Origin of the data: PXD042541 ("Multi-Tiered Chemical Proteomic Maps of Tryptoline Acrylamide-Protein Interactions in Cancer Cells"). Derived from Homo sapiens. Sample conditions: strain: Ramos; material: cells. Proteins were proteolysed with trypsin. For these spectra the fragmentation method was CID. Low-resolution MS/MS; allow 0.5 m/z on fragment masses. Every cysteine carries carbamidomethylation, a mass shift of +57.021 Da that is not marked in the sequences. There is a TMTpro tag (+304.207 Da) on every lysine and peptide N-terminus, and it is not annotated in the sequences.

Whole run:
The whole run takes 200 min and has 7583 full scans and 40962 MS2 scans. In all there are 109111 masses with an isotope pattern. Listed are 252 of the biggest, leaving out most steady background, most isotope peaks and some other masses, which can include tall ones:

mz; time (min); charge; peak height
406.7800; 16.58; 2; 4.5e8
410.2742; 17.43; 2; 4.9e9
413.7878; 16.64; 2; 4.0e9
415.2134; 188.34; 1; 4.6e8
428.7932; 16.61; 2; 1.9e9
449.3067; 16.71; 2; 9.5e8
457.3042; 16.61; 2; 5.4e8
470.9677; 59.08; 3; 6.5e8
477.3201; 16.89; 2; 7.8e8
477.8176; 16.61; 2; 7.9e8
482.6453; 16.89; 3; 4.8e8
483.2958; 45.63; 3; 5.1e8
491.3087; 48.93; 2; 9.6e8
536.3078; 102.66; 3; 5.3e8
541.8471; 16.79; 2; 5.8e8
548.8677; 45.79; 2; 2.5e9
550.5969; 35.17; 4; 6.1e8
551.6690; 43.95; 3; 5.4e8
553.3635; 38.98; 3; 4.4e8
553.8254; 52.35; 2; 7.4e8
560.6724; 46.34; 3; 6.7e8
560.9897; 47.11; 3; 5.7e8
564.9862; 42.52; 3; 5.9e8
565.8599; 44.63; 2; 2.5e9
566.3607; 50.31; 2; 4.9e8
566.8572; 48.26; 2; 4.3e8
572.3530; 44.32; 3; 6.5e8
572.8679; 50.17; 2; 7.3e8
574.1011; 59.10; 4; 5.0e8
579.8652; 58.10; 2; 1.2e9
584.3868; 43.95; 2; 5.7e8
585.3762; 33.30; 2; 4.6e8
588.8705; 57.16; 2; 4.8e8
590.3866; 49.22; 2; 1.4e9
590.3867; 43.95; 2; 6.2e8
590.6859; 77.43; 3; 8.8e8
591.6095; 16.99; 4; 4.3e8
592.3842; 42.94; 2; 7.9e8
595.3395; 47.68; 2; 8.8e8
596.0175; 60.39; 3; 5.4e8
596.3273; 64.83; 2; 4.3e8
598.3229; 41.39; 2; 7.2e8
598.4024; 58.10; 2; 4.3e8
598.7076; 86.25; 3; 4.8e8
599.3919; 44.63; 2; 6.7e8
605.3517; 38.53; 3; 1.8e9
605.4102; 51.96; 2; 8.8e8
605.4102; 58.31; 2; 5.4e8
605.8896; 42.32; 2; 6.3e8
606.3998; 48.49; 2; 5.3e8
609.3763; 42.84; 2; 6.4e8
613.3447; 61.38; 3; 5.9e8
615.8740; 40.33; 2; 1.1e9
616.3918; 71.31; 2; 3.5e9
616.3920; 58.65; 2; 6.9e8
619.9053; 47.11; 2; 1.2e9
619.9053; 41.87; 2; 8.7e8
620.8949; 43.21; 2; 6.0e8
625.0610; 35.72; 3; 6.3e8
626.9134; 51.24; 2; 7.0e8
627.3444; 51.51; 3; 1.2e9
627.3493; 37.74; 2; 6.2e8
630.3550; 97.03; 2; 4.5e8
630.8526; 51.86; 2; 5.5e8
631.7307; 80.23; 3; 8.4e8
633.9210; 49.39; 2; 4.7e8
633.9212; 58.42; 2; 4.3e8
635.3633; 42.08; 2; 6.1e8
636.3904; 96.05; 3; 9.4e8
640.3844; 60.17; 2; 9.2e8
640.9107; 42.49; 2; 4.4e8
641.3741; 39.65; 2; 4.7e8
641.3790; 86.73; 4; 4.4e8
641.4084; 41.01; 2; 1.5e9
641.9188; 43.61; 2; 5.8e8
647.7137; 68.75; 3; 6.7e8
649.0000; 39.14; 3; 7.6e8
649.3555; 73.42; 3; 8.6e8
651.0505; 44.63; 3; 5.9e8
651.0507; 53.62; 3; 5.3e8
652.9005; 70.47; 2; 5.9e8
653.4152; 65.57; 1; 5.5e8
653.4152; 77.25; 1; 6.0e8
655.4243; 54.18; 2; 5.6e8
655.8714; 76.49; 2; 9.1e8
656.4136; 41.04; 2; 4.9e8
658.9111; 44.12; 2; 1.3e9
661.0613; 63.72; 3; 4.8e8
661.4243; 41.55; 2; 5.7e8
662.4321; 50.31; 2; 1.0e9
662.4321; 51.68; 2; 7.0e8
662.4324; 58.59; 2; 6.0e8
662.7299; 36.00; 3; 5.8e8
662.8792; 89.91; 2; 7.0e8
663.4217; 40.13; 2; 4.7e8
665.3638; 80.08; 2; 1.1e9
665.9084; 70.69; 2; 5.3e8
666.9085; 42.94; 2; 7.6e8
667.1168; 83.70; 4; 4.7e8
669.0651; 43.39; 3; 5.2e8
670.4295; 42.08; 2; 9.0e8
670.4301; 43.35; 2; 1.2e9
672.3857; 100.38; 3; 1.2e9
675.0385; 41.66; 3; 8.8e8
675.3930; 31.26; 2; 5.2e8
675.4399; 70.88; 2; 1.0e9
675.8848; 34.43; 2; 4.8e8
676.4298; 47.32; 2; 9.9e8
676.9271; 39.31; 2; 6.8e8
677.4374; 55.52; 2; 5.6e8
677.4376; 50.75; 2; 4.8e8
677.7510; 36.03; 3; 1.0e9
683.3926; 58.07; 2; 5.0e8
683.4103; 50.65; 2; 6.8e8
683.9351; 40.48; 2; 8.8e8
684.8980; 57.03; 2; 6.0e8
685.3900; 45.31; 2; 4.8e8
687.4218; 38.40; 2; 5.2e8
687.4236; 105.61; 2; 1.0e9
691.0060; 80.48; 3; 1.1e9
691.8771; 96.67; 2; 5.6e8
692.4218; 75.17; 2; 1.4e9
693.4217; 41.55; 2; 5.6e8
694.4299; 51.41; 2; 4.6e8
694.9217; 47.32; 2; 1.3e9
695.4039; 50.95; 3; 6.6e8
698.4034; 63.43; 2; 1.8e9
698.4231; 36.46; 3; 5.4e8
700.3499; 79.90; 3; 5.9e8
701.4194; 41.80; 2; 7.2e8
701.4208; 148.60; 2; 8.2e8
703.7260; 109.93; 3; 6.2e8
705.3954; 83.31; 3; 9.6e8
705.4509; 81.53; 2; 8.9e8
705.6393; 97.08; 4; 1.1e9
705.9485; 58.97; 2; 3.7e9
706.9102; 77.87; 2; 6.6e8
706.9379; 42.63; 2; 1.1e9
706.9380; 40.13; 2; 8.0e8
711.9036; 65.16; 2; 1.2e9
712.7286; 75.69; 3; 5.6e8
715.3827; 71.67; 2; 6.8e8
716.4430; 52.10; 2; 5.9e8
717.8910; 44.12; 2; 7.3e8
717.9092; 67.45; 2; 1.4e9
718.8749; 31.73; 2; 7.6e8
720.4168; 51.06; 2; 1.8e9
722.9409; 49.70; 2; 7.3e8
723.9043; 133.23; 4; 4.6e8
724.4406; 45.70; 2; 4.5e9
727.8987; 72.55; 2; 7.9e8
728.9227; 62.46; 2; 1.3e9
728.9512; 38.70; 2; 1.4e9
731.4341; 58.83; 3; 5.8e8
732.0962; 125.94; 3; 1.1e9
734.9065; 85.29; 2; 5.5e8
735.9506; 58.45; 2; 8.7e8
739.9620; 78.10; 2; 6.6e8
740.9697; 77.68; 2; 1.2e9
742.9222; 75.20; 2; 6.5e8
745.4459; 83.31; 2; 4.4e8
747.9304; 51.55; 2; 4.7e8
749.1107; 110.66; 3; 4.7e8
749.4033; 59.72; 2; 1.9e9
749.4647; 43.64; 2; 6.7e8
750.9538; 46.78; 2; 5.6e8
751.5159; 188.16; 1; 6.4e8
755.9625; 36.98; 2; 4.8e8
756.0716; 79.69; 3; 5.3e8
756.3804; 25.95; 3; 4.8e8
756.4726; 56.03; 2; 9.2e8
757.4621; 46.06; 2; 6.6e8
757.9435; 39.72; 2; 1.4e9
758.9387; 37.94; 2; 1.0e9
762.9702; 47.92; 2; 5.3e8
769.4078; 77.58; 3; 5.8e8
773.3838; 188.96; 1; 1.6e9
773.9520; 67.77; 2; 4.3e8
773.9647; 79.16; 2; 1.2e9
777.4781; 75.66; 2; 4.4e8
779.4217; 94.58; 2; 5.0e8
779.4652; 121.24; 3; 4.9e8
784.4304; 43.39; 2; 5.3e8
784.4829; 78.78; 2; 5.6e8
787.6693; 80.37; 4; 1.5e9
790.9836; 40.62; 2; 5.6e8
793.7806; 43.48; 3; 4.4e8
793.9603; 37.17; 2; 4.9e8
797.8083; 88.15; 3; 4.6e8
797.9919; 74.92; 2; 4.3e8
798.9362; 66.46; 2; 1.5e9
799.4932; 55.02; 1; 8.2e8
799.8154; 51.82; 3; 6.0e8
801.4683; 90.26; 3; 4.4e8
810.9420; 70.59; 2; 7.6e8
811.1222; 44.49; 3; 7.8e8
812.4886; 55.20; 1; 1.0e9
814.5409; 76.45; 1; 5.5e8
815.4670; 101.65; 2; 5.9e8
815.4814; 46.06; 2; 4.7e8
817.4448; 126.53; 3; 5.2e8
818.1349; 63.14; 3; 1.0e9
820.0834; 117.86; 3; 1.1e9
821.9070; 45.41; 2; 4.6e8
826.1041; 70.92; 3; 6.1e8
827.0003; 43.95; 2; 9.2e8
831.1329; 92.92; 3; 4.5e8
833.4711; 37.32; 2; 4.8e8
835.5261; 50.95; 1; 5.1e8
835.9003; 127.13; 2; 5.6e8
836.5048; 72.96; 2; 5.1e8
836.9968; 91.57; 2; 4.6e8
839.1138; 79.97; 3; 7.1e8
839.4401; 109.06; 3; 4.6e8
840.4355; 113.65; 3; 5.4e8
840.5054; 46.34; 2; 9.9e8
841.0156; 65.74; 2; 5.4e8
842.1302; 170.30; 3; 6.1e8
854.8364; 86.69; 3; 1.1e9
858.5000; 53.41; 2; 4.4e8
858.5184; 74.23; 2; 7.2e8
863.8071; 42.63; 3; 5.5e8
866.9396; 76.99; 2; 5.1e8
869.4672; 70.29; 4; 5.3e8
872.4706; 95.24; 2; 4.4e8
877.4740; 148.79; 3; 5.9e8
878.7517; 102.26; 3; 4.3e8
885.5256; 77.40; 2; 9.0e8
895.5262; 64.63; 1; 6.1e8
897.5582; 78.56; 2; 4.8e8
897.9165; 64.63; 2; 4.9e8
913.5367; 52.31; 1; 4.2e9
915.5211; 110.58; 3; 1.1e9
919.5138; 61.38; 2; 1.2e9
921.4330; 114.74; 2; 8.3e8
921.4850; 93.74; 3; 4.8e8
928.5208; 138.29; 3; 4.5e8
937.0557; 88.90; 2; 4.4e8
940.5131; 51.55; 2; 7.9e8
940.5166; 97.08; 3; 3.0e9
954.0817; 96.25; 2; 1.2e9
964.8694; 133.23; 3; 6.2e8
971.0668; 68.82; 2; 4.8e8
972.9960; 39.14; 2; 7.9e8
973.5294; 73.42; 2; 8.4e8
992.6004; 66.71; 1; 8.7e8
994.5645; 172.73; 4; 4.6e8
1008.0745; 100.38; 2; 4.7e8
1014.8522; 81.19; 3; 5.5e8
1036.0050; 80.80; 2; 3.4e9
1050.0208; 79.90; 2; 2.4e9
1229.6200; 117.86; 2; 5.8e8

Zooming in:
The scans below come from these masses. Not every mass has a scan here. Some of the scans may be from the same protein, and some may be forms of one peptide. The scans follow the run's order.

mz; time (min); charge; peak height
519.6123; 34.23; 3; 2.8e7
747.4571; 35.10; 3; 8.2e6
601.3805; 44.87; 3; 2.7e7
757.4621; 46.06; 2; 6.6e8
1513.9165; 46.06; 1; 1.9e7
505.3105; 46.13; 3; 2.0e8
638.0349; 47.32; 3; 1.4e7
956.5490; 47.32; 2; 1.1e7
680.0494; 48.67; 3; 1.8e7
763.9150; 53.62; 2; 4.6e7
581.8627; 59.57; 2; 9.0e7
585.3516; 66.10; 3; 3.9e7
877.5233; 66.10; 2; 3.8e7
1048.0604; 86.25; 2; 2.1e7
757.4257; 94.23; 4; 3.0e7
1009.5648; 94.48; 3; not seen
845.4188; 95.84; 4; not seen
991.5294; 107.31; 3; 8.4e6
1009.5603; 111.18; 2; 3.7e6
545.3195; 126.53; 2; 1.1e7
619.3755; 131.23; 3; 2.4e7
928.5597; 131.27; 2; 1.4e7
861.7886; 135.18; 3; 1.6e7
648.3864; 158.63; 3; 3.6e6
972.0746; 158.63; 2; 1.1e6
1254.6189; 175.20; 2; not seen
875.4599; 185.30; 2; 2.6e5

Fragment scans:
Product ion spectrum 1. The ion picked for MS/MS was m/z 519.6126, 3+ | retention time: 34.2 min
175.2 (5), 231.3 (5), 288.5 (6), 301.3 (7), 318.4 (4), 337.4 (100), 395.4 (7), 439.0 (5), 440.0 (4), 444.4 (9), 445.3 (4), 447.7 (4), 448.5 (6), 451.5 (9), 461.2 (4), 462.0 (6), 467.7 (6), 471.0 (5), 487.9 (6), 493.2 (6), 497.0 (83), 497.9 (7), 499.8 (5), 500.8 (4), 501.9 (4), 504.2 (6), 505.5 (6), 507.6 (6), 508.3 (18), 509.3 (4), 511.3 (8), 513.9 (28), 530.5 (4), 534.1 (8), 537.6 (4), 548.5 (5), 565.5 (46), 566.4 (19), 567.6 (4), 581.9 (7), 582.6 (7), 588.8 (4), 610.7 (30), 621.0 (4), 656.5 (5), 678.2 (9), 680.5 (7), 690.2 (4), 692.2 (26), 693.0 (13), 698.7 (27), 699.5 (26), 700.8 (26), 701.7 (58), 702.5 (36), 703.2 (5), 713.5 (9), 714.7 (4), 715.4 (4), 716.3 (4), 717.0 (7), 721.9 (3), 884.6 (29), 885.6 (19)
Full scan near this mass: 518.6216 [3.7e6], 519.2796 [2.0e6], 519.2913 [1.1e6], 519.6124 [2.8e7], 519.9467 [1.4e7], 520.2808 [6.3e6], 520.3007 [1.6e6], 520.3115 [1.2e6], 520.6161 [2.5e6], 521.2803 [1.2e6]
Ions assigned: 175.2 is y1 +R, 395.4 is y3 +GY, 508.3 is y4 +L, 565.5 is y5 +G, 680.5 is y6 +D, 884.6 is y8 +GF, 337.4 is b3(2+) +RPD, 497.0 is b6(2+) +GFD, 581.9 is b8(2+) +GL, 610.7 is b9(2+) +G, 692.2 is b10(2+) +Y, 713.5 is b4-NH3, 530.5 is a2, 513.9 is precursor-H2O(3+), 509.3 is y4 M+1, 566.4 is y5 M+1, 714.7 is b4-NH3 M+1, 885.6 is y8 M+1
Top candidate: RPDGFDGLGYR
Est. probability: 99%

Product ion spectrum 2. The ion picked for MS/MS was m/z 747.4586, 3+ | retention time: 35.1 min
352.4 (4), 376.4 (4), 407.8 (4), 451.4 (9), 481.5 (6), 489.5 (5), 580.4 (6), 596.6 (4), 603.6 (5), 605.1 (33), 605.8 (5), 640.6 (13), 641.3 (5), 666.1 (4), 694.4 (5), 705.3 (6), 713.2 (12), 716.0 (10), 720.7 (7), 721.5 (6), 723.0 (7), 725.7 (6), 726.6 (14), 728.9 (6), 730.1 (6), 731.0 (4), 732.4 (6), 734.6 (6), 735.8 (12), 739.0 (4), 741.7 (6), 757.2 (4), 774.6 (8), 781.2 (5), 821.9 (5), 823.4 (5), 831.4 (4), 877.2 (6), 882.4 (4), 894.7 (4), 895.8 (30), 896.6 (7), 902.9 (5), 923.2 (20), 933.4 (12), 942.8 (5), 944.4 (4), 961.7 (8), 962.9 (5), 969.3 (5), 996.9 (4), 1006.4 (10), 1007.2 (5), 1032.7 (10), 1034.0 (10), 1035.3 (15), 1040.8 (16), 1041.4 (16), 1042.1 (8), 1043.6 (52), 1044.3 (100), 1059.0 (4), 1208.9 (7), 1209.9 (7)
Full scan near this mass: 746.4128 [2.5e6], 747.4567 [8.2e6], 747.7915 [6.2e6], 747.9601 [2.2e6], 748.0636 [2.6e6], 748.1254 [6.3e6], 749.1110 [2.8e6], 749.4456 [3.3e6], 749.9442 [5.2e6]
Ions assigned: 451.4 is y1 +K, 580.4 is y2 +E, 1208.9 is y5 +PVK, 605.1 is y5(2+), 640.6 is y6(2+) +A, 933.4 is y11(2+), 376.4 is b1 +A, 489.5 is b2 +I, 603.6 is b3 +N, 961.7 is b6 +TQE, 481.5 is b6(2+), 1032.7 is b7 +A, 895.8 is b11(2+), 1209.9 is y5 M+1
Top candidate: AINTQEAPVKEK
Est. probability: 99%

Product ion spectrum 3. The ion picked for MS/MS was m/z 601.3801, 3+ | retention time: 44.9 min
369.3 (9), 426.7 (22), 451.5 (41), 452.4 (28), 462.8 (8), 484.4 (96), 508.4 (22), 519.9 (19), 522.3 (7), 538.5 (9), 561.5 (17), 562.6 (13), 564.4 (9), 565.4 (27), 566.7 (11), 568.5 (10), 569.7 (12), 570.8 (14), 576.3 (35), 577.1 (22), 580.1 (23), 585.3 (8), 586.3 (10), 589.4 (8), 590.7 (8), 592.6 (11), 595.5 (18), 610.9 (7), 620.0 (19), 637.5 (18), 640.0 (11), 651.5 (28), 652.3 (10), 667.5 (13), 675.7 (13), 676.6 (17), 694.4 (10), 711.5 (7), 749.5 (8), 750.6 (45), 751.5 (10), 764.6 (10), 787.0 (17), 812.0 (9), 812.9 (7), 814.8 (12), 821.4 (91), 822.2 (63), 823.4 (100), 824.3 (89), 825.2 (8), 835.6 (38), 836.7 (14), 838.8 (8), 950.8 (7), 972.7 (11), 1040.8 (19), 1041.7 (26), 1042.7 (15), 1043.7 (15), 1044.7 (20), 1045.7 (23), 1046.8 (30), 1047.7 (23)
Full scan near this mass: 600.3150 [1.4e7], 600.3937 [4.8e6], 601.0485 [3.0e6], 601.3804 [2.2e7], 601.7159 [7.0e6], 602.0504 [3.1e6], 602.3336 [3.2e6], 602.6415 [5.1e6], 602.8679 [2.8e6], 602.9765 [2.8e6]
Ions assigned: 451.5 is y1 +K, 564.4 is y2 +L, 651.5 is y3 +S, 764.6 is y4 +L, 835.6 is y5 +A, 950.8 is y6 +D, 369.3 is b1(2+) +K, 484.4 is b3(2+) +DD, 519.9 is b4(2+) +A, 576.3 is b5(2+) +L, 620.0 is b6(2+) +S, 676.6 is b7(2+) +L, 610.9 is b6-H2O(2+), 652.3 is y3 M+1, 836.7 is y5 M+1
Top candidate: KDDALSLK
Est. probability: 99%

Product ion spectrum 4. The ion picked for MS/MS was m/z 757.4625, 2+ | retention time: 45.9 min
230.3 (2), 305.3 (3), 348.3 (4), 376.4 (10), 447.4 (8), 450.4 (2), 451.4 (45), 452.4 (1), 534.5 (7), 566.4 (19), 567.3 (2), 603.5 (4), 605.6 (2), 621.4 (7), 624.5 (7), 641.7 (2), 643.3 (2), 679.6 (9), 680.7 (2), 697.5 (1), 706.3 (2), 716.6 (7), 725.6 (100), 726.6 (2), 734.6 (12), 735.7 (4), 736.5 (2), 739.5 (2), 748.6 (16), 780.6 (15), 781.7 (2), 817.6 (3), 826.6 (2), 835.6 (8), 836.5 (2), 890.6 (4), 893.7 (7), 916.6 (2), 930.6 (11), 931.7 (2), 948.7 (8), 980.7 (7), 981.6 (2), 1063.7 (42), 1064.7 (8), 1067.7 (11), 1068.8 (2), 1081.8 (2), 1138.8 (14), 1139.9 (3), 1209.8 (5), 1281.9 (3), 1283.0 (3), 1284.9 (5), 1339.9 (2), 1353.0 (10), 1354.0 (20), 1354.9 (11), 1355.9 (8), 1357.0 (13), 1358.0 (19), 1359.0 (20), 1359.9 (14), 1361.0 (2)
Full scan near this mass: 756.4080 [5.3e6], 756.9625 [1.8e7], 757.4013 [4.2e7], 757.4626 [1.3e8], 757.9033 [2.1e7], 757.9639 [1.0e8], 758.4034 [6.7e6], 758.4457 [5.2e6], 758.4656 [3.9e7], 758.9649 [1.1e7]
Ions assigned: 451.4 is y1 +K, 566.4 is y2 +D, 679.6 is y3 +I, 780.6 is y4 +T, 893.7 is y5 +L, 980.7 is y6 +S, 1067.7 is y7 +S, 1138.8 is y8 +A, 376.4 is b1 +A, 447.4 is b2 +A, 534.5 is b3 +S, 621.4 is b4 +S, 734.6 is b5 +L, 835.6 is b6 +T, 948.7 is b7 +I, 1063.7 is b8 +D, 603.5 is b4-H2O, 716.6 is b5-H2O, 817.6 is b6-H2O, 930.6 is b7-H2O, 348.3 is a1, 748.6 is precursor-H2O(2+), 452.4 is y1 M+1, 567.3 is y2 M+1, 680.7 is y3 M+1, 735.7 is b5 M+1, 781.7 is y4 M+1, 836.5 is b6 M+1, 981.6 is y6 M+1, 1064.7 is b8 M+1, 1068.8 is y7 M+1, 1139.9 is y8 M+1
Top candidate: AASSLTIDK
Est. probability: 99%

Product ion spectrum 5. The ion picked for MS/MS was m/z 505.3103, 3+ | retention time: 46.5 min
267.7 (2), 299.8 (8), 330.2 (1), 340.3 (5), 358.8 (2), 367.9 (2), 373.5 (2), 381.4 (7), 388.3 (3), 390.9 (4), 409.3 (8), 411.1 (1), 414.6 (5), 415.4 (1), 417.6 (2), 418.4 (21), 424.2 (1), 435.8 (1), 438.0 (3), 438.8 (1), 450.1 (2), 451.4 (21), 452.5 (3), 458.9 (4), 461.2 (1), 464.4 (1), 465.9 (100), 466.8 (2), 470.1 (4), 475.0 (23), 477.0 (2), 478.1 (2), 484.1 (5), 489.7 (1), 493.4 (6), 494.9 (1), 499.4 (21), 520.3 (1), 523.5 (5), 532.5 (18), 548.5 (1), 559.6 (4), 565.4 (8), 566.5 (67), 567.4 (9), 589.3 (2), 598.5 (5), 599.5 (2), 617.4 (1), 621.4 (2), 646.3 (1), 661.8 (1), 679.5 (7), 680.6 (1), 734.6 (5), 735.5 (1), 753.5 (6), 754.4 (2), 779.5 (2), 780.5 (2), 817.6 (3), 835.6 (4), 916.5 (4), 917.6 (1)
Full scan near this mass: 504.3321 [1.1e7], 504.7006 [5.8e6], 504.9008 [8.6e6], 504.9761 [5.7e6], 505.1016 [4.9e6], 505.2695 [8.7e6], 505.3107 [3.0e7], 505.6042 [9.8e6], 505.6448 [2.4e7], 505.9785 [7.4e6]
The same neutral mass as scan 4, in a different charge state. Recurring here: scan 4's b5, b6, y1, y2 and y3.
Ions assigned: 451.4 is y1 +K, 566.5 is y2 +D, 679.5 is y3 +I, 340.3 is y3(2+), 390.9 is y4(2+) +T, 734.6 is b5, 367.9 is b5(2+), 835.6 is b6 +T, 418.4 is b6(2+), 475.0 is b7(2+) +I, 532.5 is b8(2+) +D, 358.8 is b5-H2O(2+), 817.6 is b6-H2O, 409.3 is b6-H2O(2+), 465.9 is b7-H2O(2+), 499.4 is precursor-H2O(3+), 452.5 is y1 M+1, 567.4 is y2 M+1, 680.6 is y3 M+1, 735.5 is b5 M+1
Top candidate: AASSLTIDK
Est. probability: 99%

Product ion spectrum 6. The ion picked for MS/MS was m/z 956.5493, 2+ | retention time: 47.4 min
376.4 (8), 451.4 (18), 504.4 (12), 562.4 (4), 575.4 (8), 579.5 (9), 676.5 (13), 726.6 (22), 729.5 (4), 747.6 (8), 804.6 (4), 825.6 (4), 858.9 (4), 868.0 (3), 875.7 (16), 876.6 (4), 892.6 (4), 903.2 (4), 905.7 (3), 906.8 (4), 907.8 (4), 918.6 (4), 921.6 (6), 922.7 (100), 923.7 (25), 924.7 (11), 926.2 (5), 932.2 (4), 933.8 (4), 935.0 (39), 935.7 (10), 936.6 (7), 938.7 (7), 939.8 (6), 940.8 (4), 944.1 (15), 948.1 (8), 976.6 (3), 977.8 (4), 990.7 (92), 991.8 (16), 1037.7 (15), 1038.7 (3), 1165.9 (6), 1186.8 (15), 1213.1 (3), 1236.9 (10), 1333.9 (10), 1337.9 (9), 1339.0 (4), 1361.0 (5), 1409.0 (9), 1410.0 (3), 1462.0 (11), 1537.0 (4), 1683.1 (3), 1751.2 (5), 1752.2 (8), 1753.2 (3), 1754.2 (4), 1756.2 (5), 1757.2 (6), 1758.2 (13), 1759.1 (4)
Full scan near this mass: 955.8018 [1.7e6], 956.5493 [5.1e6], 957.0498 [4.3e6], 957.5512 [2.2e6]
Ions assigned: 451.4 is y1 +K, 579.5 is y2 +Q, 726.6 is y3 +F, 825.6 is y4 +V, 922.7 is y5 +P, 1037.7 is y6 +D, 1165.9 is y7 +Q, 1236.9 is y8 +A, 1337.9 is y9 +T, 1409.0 is y10 +A, 1537.0 is y11 +Q, 376.4 is b1 +A, 504.4 is b2 +Q, 575.4 is b3 +A, 676.5 is b4 +T, 747.6 is b5 +A, 875.7 is b6 +Q, 990.7 is b7 +D, 1186.8 is b9 +PV, 1333.9 is b10 +F, 1462.0 is b11 +Q, 562.4 is y2-NH3, 905.7 is y5-NH3, 729.5 is b5-H2O, 876.6 is b6 M+1, 923.7 is y5 M+1, 991.8 is b7 M+1, 1038.7 is y6 M+1, 1339.0 is y9 M+1, 1410.0 is y10 M+1
Top candidate: AQATAQDPVFQK
Est. probability: 99%

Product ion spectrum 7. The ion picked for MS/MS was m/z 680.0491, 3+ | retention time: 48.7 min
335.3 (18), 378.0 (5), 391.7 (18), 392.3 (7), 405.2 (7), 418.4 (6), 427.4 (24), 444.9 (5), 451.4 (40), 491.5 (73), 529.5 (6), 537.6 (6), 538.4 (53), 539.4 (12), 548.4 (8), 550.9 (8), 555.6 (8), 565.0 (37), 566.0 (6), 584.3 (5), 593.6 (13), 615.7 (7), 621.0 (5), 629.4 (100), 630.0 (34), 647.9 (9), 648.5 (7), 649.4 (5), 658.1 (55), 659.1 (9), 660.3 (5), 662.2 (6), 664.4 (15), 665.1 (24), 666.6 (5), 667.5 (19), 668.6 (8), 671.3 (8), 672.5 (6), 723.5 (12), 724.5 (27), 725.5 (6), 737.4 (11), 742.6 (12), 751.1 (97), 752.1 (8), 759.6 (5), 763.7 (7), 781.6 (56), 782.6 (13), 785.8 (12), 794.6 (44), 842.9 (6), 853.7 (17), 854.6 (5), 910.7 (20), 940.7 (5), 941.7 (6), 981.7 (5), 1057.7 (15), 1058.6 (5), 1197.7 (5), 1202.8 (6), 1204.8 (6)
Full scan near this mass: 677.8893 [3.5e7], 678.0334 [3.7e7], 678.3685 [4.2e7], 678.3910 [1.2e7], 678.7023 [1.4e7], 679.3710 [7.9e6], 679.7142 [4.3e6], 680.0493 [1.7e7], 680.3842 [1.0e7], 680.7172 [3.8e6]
Ions assigned: 451.4 is y1 +K, 538.4 is y2 +S, 667.5 is y3 +E, 724.5 is y4 +G, 781.6 is y5 +G, 910.7 is y6 +E, 1057.7 is y7 +F, 529.5 is y7(2+), 593.6 is y8(2+) +Q, 742.6 is y11(2+) +NLA, 418.4 is b1 +L, 335.3 is b3(2+) +HN, 853.7 is b5 +LA, 427.4 is b5(2+), 981.7 is b6 +Q, 491.5 is b6(2+), 565.0 is b7(2+) +F, 658.1 is b9(2+) +EG, 751.1 is b11(2+) +GE, 794.6 is b12(2+) +S, 391.7 is b4(2+) or y5(2+), 539.4 is y2 M+1, 668.6 is y3 M+1, 725.5 is y4 M+1, 854.6 is b5 M+1, 1058.6 is y7 M+1
Top candidate: LHNLAQFEGGESK
Est. probability: 99%

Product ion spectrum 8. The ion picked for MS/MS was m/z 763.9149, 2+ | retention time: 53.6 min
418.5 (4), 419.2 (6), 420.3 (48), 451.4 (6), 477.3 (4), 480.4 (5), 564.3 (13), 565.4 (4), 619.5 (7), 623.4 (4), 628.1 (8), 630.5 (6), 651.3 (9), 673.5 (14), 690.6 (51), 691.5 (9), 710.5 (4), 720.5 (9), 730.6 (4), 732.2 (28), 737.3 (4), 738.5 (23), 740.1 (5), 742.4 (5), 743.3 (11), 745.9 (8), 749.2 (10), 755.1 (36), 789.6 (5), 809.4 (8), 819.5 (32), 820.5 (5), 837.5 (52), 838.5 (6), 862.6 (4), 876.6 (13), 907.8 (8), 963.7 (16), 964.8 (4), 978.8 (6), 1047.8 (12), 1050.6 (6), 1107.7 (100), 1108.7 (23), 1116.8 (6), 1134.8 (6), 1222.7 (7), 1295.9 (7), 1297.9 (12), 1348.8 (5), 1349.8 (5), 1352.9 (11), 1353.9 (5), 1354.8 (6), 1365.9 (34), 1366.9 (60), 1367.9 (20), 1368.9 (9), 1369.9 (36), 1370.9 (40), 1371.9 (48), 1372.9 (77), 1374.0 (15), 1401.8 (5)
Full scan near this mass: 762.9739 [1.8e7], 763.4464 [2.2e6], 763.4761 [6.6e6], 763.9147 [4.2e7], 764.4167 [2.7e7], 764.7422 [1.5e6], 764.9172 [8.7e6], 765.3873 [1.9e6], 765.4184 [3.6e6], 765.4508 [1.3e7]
Ions assigned: 480.4 is y4, 690.6 is y6 +PL, 789.6 is y7 +V, 876.6 is y8 +S, 963.7 is y9 +S, 1050.6 is y10 +S, 1107.7 is y11 +G, 420.3 is b1 +D, 477.3 is b2 +G, 564.3 is b3 +S, 651.3 is b4 +S, 738.5 is b5 +S, 837.5 is b6 +V, 1047.8 is b8 +PL, 1134.8 is b9 +S, 1352.9 is b11 +FA, 673.5 is y6-NH3, 720.5 is b5-H2O, 819.5 is b6-H2O, 1116.8 is b9-H2O, 623.4 is a4, 710.5 is a5, 755.1 is precursor-H2O(2+), 565.4 is b3 M+1, 691.5 is y6 M+1, 820.5 is b6-H2O M+1, 838.5 is b6 M+1, 964.8 is y9 M+1, 1108.7 is y11 M+1, 1353.9 is b11 M+1
Top candidate: DGSSSVPLSFAR
Est. probability: 99%

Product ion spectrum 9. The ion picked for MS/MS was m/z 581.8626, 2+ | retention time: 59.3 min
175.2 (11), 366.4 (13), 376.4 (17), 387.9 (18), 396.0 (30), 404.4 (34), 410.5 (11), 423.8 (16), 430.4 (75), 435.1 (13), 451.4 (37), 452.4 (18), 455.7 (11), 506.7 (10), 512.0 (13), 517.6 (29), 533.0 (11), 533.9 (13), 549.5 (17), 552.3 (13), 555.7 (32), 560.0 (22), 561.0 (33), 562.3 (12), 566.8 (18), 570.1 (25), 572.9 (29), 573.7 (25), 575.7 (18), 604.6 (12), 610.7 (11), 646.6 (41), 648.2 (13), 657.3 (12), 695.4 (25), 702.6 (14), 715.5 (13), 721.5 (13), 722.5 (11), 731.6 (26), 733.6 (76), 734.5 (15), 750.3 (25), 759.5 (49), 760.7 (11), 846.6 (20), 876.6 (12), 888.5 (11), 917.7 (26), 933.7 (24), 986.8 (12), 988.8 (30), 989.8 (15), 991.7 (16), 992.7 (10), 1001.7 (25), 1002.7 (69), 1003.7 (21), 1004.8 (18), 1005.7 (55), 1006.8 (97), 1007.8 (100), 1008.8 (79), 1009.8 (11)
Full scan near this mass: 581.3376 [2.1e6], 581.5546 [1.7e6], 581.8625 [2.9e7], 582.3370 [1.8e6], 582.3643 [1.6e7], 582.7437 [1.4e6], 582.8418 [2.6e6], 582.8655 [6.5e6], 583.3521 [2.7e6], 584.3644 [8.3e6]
Ions assigned: 175.2 is y1 +R, 430.4 is y4 +LAA, 646.6 is y6 +SE, 759.5 is y7 +L, 404.4 is b1 +V, 517.6 is b2 +L, 604.6 is b3 +S, 733.6 is b4 +E, 846.6 is b5 +L, 917.7 is b6 +A, 988.8 is b7 +A, 715.5 is b4-H2O, 376.4 is a1, 572.9 is precursor-H2O(2+), 734.5 is b4 M+1, 989.8 is b7 M+1
Top candidate: VLSELAAR
Est. probability: 99%

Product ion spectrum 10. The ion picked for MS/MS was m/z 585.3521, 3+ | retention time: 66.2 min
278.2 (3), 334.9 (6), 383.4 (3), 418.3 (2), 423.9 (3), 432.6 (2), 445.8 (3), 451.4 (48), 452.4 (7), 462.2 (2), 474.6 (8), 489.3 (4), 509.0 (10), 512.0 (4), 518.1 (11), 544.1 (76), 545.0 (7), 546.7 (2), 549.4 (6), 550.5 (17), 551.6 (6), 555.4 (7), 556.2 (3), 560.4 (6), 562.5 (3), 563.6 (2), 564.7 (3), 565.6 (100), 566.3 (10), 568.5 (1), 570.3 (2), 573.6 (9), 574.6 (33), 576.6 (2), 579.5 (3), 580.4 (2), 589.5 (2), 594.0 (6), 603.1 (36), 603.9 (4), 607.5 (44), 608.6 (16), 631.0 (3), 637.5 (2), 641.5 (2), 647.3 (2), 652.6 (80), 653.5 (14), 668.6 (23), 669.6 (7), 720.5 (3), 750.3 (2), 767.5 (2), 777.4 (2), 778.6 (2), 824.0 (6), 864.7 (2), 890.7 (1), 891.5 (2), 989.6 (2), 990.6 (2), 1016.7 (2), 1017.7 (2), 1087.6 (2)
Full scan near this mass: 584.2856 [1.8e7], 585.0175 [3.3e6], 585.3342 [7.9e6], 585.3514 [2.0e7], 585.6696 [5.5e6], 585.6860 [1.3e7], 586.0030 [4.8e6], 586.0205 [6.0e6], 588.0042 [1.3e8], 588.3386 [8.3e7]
Ions assigned: 451.4 is y1 +K, 550.5 is y2 +V, 607.5 is y3 +G, 864.7 is y6 +GSI, 489.3 is y7(2+) +L, 562.5 is b3 +DAA, 777.4 is b6 +SAG, 445.8 is b7(2+) +L, 574.6 is b10(2+) +GSI, 603.1 is b11(2+) +G, 652.6 is b12(2+) +V, 589.5 is y3-H2O, 565.6 is b10-H2O(2+), 509.0 is b9-H2O(2+) or y8-H2O(2+), 518.1 is y8(2+) or b9(2+), 452.4 is y1 M+1, 551.6 is y2 M+1, 608.6 is y3 M+1
Top candidate: DAASAGLGSIGVK
Est. probability: 99%

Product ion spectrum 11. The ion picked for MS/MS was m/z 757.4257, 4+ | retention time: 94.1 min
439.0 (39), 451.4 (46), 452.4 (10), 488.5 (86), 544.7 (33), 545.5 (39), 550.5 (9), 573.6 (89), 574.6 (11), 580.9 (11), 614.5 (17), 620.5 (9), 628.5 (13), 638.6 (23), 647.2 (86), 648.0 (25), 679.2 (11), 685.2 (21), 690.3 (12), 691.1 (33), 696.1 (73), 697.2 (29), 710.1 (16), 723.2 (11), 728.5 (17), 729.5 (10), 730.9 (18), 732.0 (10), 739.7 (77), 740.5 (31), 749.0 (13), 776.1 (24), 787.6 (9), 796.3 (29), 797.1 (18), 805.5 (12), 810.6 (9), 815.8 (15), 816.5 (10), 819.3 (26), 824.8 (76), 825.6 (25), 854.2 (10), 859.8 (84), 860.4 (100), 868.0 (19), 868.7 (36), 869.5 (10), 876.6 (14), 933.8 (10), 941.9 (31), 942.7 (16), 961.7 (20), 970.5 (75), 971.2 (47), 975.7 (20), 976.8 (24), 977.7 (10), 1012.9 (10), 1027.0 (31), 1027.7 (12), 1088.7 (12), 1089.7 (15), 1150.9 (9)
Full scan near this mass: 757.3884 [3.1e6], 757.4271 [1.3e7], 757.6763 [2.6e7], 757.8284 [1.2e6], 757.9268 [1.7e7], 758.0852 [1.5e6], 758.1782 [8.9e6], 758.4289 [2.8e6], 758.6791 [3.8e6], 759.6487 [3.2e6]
Ions assigned: 451.4 is y1 +K, 614.5 is y2 +Y, 728.5 is y3 +N, 696.1 is y6(2+) +DDK, 824.8 is y9(2+) +GLS, 941.9 is y11(2+) +FS, 970.5 is y12(2+) +G, 1027.0 is y13(2+) +I, 620.5 is b3 +SVE, 975.7 is b6 +QQV, 1088.7 is b7 +I, 690.3 is b10(2+) +GFS, 647.2 is b9(2+) or y12(3+), 876.6 is b14(2+) or b5, 452.4 is y1 M+1, 729.5 is y3 M+1
Top candidate: SVEQQVIGFSGLSDDKNYK
Est. probability: 99%

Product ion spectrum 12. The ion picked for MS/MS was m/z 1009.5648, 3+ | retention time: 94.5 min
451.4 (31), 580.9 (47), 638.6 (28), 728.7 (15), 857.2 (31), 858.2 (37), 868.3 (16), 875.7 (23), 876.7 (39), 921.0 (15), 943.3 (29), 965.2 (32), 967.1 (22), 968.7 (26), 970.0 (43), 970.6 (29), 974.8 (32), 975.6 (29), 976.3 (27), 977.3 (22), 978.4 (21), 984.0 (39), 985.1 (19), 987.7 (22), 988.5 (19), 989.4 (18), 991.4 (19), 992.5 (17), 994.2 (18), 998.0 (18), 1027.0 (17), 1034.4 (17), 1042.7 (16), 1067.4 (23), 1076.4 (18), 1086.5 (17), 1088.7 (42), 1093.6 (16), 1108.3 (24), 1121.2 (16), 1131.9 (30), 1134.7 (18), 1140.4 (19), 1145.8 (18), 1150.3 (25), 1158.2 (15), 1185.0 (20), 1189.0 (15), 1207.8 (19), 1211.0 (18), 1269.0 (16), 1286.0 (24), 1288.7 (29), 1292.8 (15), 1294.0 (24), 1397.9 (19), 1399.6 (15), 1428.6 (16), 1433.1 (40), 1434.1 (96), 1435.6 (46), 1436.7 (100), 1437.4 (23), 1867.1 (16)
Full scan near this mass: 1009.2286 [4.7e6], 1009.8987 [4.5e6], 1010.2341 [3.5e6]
The same neutral mass as scan 11, in a different charge state and at about the same time. Shared peaks include that scan's b7, y1 and y13(2+).
Ions assigned: 451.4 is y1 +K, 580.9 is y4(2+) +KNY, 868.3 is y10(2+), 970.0 is y12(2+) +GF, 1027.0 is y13(2+) +I, 1076.4 is y14(2+) +V, 1140.4 is y15(2+) +Q, 1269.0 is y17(2+) +EQ, 1088.7 is b7, 1145.8 is b8 +G, 1292.8 is b9 +F, 876.7 is b14(2+), 1867.1 is b15 +D, 1150.3 is b16(2+) +K, 1288.7 is b18(2+) +NY
Top candidate: SVEQQVIGFSGLSDDKNYK
Est. probability: 99%

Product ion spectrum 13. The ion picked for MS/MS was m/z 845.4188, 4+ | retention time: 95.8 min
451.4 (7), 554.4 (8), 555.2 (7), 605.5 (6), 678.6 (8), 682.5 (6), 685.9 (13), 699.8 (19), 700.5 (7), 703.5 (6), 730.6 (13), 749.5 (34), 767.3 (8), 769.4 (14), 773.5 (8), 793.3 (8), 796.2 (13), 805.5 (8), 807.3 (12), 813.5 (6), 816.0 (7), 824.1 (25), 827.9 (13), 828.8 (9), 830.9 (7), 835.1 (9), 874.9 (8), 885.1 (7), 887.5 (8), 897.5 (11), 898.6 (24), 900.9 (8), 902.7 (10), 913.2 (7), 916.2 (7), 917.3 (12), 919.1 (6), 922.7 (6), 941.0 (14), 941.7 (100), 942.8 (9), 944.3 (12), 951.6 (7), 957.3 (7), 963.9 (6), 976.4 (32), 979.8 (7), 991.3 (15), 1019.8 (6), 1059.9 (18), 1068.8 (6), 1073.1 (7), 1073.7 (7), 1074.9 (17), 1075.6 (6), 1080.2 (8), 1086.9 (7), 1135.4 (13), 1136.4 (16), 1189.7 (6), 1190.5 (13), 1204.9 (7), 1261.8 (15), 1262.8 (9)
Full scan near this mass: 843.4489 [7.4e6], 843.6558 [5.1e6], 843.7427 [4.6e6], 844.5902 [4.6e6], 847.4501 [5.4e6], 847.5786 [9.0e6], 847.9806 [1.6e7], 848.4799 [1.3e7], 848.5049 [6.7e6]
Ions assigned: none
Top candidate: no peptide assigned

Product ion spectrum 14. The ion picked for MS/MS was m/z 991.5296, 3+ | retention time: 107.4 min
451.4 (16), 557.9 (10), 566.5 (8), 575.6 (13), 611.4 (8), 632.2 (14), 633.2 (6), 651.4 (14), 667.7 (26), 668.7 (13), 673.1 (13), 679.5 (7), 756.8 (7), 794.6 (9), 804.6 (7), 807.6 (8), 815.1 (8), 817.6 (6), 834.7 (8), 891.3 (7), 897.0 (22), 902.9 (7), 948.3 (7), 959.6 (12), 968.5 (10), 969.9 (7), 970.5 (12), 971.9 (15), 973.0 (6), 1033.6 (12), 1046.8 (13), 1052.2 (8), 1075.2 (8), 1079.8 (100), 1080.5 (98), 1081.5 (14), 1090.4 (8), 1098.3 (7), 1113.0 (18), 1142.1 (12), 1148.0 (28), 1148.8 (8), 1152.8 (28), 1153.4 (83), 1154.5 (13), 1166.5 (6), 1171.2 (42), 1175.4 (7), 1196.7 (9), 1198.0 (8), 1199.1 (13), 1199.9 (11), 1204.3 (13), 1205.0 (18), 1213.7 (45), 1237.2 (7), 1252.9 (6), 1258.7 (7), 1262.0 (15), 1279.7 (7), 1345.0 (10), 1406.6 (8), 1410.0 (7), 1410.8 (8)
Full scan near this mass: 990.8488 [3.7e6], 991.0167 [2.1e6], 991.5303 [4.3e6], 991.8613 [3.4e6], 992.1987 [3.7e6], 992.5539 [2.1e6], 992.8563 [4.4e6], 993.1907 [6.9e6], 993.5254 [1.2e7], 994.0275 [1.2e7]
Ions assigned: 451.4 is y1 +K, 566.5 is y2 +D, 679.5 is y3 +L, 794.6 is y4 +D, 1196.7 is y7 +CEI, 815.1 is y11(2+), 557.9 is b4(2+), 1213.7 is b5 +V, 673.1 is b6(2+) +M, 756.8 is b8(2+) +PA, 807.6 is b9(2+) +T, 1033.6 is b12(2+) +YCE, 1090.4 is b13(2+) +I, 1148.0 is b14(2+) +D, 1204.3 is b15(2+) +L, 1262.0 is b16(2+) +D
Top candidate: FKDDVMPATYCEIDLDK
Est. probability: 99%

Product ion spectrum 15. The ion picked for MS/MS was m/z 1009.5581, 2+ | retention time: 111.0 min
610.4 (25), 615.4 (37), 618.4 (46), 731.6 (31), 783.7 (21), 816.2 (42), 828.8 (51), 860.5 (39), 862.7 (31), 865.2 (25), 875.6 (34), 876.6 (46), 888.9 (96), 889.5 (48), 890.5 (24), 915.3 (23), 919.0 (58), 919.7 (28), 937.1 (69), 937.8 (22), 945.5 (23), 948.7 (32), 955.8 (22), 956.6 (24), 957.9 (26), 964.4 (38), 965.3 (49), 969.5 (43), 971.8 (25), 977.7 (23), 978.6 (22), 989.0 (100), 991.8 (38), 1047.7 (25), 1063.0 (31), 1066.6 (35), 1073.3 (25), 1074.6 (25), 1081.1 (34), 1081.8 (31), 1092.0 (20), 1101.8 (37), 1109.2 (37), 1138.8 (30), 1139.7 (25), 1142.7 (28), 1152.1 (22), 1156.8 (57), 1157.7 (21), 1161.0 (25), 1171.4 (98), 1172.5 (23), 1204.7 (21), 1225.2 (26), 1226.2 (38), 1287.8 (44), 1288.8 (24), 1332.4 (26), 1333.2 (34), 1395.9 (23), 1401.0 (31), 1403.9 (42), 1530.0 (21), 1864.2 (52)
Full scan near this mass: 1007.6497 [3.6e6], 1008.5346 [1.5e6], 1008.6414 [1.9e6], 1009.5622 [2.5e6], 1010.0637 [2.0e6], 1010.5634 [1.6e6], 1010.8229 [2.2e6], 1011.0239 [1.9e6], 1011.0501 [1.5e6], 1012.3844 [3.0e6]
Ions assigned: 615.4 is y5, 971.8 is y8 +LQD, 1156.8 is y10 +GQ, 1287.8 is y11 +M, 1401.0 is y12 +L, 1530.0 is y13 +E, 618.4 is b3 +ALE, 731.6 is b4 +L, 862.7 is b5 +M, 919.7 is b6 +G, 1047.7 is b7 +Q, 1161.0 is b8 +L, 1403.9 is b10 +QD, 1138.8 is y10-H2O, 1142.7 is b8-H2O, 1139.7 is y10-H2O M+1, 1157.7 is y10 M+1
Top candidate: ALELMGQLQDQQALR
Est. probability: 99%

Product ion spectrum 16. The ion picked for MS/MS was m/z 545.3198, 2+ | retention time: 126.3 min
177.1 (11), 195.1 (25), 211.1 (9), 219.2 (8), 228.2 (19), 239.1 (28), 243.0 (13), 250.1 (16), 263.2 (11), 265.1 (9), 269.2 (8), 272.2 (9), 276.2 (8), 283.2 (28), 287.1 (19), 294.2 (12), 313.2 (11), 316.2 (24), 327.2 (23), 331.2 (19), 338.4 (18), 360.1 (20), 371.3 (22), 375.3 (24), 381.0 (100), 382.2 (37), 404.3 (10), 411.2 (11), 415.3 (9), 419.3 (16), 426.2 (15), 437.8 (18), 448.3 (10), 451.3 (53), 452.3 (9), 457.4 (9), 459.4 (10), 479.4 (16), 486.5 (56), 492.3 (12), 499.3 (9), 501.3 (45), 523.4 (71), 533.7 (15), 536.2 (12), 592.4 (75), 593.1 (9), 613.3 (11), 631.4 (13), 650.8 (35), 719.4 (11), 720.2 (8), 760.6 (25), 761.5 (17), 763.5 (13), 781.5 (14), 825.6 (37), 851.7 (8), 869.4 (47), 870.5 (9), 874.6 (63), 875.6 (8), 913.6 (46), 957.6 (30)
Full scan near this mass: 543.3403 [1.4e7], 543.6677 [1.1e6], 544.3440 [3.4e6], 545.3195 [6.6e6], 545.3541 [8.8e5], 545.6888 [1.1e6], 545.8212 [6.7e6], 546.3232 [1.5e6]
Ions assigned: none
Top candidate: no peptide assigned

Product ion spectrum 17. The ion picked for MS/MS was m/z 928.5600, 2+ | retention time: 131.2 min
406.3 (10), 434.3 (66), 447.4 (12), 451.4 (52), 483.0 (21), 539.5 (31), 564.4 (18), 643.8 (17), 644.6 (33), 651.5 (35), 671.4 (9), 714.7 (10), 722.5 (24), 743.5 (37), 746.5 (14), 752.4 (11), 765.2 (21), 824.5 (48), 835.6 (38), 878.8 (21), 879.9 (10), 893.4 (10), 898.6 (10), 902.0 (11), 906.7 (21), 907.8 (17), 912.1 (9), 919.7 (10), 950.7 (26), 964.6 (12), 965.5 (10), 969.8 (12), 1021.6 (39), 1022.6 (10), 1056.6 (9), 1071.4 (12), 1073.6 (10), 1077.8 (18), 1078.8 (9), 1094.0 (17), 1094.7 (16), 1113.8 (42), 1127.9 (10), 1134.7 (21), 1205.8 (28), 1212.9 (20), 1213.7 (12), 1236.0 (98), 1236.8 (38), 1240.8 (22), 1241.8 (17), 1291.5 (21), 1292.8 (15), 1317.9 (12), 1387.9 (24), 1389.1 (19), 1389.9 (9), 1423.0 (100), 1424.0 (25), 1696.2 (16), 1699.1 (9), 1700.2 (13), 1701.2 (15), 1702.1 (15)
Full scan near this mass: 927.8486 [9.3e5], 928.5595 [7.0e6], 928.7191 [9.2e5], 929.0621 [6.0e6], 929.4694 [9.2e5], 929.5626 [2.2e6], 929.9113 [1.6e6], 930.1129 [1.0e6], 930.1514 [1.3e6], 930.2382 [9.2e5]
Ions assigned: 451.4 is y1 +K, 564.4 is y2 +L, 651.5 is y3 +S, 722.5 is y4 +A, 835.6 is y5 +L, 950.7 is y6 +D, 1113.8 is y7 +Y, 1212.9 is y8 +V, 1423.0 is y10 +PL, 434.3 is b1 +E, 644.6 is b3 +PL, 743.5 is b4 +V, 906.7 is b5 +Y, 1021.6 is b6 +D, 1134.7 is b7 +L, 1205.8 is b8 +A, 1292.8 is b9 +S, 1387.9 is b10-H2O, 406.3 is a1, 919.7 is precursor-H2O(2+), 1022.6 is b6 M+1, 1213.7 is y8 M+1, 1424.0 is y10 M+1
Top candidate: EPLVYDLASLK
Est. probability: 99%

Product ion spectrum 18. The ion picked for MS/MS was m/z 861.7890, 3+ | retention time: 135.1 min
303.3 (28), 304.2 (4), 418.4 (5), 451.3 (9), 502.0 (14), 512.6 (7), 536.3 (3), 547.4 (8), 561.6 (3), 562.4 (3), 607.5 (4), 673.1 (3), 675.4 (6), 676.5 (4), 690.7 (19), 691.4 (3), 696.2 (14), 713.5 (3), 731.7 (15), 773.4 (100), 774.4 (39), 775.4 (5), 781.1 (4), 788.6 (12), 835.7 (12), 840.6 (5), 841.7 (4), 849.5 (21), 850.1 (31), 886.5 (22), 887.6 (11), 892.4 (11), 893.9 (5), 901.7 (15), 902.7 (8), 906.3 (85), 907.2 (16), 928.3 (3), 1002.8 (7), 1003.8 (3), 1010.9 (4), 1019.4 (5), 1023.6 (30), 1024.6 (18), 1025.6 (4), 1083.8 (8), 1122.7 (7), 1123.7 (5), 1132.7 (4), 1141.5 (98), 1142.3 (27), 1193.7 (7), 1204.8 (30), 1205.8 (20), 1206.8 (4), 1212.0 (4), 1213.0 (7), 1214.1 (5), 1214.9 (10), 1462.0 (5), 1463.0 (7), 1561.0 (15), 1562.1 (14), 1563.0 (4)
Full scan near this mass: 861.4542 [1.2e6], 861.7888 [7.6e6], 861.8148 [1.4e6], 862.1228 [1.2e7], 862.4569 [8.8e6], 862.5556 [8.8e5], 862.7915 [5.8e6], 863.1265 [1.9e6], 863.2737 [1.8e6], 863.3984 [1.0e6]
Ions assigned: 303.3 is y2 +QR, 773.4 is y6, 886.5 is y7 +I, 1023.6 is y8 +H, 512.6 is y8(2+), 1122.7 is y9 +V, 1193.7 is y10 +A, 690.7 is y11(2+) +W, 675.4 is b3 +IEQ, 788.6 is b4 +L, 901.7 is b5 +L, 451.3 is b5(2+), 1002.8 is b6 +T, 502.0 is b6(2+), 1204.8 is b8 +SD, 696.2 is b9(2+) +W, 1462.0 is b10 +A, 731.7 is b10(2+), 1561.0 is b11 +V, 781.1 is b11(2+), 849.5 is b12(2+) +H, 906.3 is b13(2+) +I, 1141.5 is b17(2+), 840.6 is b12-H2O(2+), 1083.8 is y18(2+) or b16(2+), 774.4 is y6 M+1, 887.6 is y7 M+1, 902.7 is b5 M+1, 1003.8 is b6 M+1, 1024.6 is y8 M+1, 1123.7 is y9 M+1, 1205.8 is b8 M+1, 1562.1 is b11 M+1
Top candidate: IEQLLTSDWAVHIPEEDQR
Est. probability: 99%

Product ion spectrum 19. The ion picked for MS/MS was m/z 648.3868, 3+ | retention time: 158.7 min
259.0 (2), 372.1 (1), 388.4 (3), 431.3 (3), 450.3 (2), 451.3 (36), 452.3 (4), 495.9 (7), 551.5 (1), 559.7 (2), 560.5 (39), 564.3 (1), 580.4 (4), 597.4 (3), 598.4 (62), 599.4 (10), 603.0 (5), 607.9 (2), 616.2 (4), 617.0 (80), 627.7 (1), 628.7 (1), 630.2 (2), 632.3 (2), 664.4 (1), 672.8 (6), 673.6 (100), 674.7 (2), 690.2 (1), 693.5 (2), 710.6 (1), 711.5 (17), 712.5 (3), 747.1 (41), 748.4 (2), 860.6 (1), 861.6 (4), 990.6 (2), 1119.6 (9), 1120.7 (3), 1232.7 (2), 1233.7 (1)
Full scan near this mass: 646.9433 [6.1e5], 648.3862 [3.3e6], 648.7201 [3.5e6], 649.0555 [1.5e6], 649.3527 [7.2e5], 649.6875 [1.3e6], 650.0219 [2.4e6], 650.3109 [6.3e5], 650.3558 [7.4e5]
Ions assigned: 451.3 is y1 +K, 598.4 is y2 +F, 711.5 is y3 +I, 861.6 is b5, 431.3 is b5(2+), 990.6 is b6 +E, 495.9 is b6(2+), 1119.6 is b7 +E, 560.5 is b7(2+), 1232.7 is b8 +I, 617.0 is b8(2+), 673.6 is b9(2+) +I, 747.1 is b10(2+) +F, 580.4 is y2-H2O, 693.5 is y3-H2O, 607.9 is b8-H2O(2+), 452.3 is y1 M+1, 599.4 is y2 M+1, 712.5 is y3 M+1, 1120.7 is b7 M+1, 1233.7 is b8 M+1
Top candidate: LDNTLEEIIFK
Est. probability: 99%

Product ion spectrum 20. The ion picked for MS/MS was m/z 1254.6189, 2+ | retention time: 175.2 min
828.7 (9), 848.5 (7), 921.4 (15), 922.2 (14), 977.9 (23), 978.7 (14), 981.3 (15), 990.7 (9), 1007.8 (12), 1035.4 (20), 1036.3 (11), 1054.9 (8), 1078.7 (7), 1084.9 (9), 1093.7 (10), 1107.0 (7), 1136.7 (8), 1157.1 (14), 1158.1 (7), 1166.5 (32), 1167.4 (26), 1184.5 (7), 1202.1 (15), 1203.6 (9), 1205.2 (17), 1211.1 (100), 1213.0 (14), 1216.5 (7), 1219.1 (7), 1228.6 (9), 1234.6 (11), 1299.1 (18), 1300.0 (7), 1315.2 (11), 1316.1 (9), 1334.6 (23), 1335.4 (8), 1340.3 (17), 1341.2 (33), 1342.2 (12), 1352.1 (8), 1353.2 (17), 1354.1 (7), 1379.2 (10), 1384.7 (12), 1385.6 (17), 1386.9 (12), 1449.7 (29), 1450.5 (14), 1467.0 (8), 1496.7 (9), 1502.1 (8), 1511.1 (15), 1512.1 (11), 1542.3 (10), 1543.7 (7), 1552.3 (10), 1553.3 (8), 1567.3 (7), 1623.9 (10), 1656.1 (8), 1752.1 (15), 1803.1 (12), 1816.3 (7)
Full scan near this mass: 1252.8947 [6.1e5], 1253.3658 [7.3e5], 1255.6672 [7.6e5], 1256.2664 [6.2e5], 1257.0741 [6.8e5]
Ions assigned: none
Top candidate: not identified

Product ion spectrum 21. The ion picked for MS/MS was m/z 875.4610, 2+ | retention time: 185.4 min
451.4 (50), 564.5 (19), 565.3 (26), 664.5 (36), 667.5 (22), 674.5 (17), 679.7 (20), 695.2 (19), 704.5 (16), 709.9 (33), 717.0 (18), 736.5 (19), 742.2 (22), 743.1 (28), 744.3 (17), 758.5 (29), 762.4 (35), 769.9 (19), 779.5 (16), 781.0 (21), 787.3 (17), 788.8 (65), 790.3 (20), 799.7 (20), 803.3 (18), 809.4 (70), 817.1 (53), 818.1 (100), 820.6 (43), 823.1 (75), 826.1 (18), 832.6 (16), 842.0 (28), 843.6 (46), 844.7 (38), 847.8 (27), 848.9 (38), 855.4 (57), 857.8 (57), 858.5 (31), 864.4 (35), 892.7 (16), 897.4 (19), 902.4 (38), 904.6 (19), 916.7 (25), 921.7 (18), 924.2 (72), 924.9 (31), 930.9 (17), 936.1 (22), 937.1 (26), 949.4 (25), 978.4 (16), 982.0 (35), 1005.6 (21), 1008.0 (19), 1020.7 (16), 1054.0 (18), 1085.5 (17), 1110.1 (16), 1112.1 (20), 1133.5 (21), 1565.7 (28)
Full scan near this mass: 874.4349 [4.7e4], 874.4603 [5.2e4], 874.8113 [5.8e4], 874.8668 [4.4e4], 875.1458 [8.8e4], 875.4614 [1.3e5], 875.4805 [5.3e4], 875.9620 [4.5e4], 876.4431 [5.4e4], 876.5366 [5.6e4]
Ions assigned: none
Top candidate: unassigned

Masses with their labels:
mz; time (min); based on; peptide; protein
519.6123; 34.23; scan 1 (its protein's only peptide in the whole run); RPDGFDGLGYR; SLC25A46 (rests on one peptide)
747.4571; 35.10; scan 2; AINTQEAPVKEK; HIP1R
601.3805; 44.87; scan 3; KDDALSLK; NOM1
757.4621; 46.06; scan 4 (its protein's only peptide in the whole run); AASSLTIDK; POU2AF1 (rests on one peptide)
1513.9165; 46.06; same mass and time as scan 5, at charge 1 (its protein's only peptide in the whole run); AASSLTIDK; POU2AF1 (rests on one peptide)
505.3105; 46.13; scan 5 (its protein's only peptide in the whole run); AASSLTIDK; POU2AF1 (rests on one peptide)
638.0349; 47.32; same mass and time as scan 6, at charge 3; AQATAQDPVFQK; TRRAP
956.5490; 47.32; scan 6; AQATAQDPVFQK; TRRAP
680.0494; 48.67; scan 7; LHNLAQFEGGESK; TRRAP
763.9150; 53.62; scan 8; DGSSSVPLSFAR; NOM1
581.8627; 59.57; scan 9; VLSELAAR; CXorf38
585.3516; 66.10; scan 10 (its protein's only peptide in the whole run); DAASAGLGSIGVK; SCAF1 (rests on one peptide)
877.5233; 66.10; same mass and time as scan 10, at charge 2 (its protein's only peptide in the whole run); DAASAGLGSIGVK; SCAF1 (rests on one peptide)
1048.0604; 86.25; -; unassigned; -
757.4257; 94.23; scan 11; SVEQQVIGFSGLSDDKNYK; BAG5
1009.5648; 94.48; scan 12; SVEQQVIGFSGLSDDKNYK; BAG5
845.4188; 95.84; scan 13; unassigned; -
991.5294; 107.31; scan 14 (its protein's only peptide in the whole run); FKDDVMPATYCEIDLDK; TM9SF3 (rests on one peptide)
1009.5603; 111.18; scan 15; ALELMGQLQDQQALR; HIP1R
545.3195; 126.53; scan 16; unassigned; -
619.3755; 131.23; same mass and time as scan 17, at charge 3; EPLVYDLASLK; RNF25
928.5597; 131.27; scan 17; EPLVYDLASLK; RNF25
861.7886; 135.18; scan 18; IEQLLTSDWAVHIPEEDQR; CXorf38
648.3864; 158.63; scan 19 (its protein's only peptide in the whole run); LDNTLEEIIFK; PCGF5 (rests on one peptide)
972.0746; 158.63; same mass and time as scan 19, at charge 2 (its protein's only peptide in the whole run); LDNTLEEIIFK; PCGF5 (rests on one peptide)
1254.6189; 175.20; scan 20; unassigned; -
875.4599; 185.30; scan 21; unassigned; -

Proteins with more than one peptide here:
- Scans 2 and 15: 2 peptides of Huntingtin-interacting protein 1-related protein (HIP1R, O75146). These scans cover residues 38-49 and 732-746 of its 1068 residues.
- Scans 3 and 8: 2 peptides of Nucleolar MIF4G domain-containing protein 1 (NOM1, Q5C9Z4). These scans cover residues 202-213 and 515-522 of its 860 residues.
- Scans 6 and 7: 2 peptides of Transformation/transcription domain-associated protein (TRRAP, Q9Y4A5). These scans cover residues 3404-3415 and 3822-3834 of its 3859 residues.
- Scans 9 and 18: 2 peptides of Uncharacterized protein CXorf38 (CXorf38, Q8TB03). These scans cover residues 2-9 and 205-223 of its 319 residues.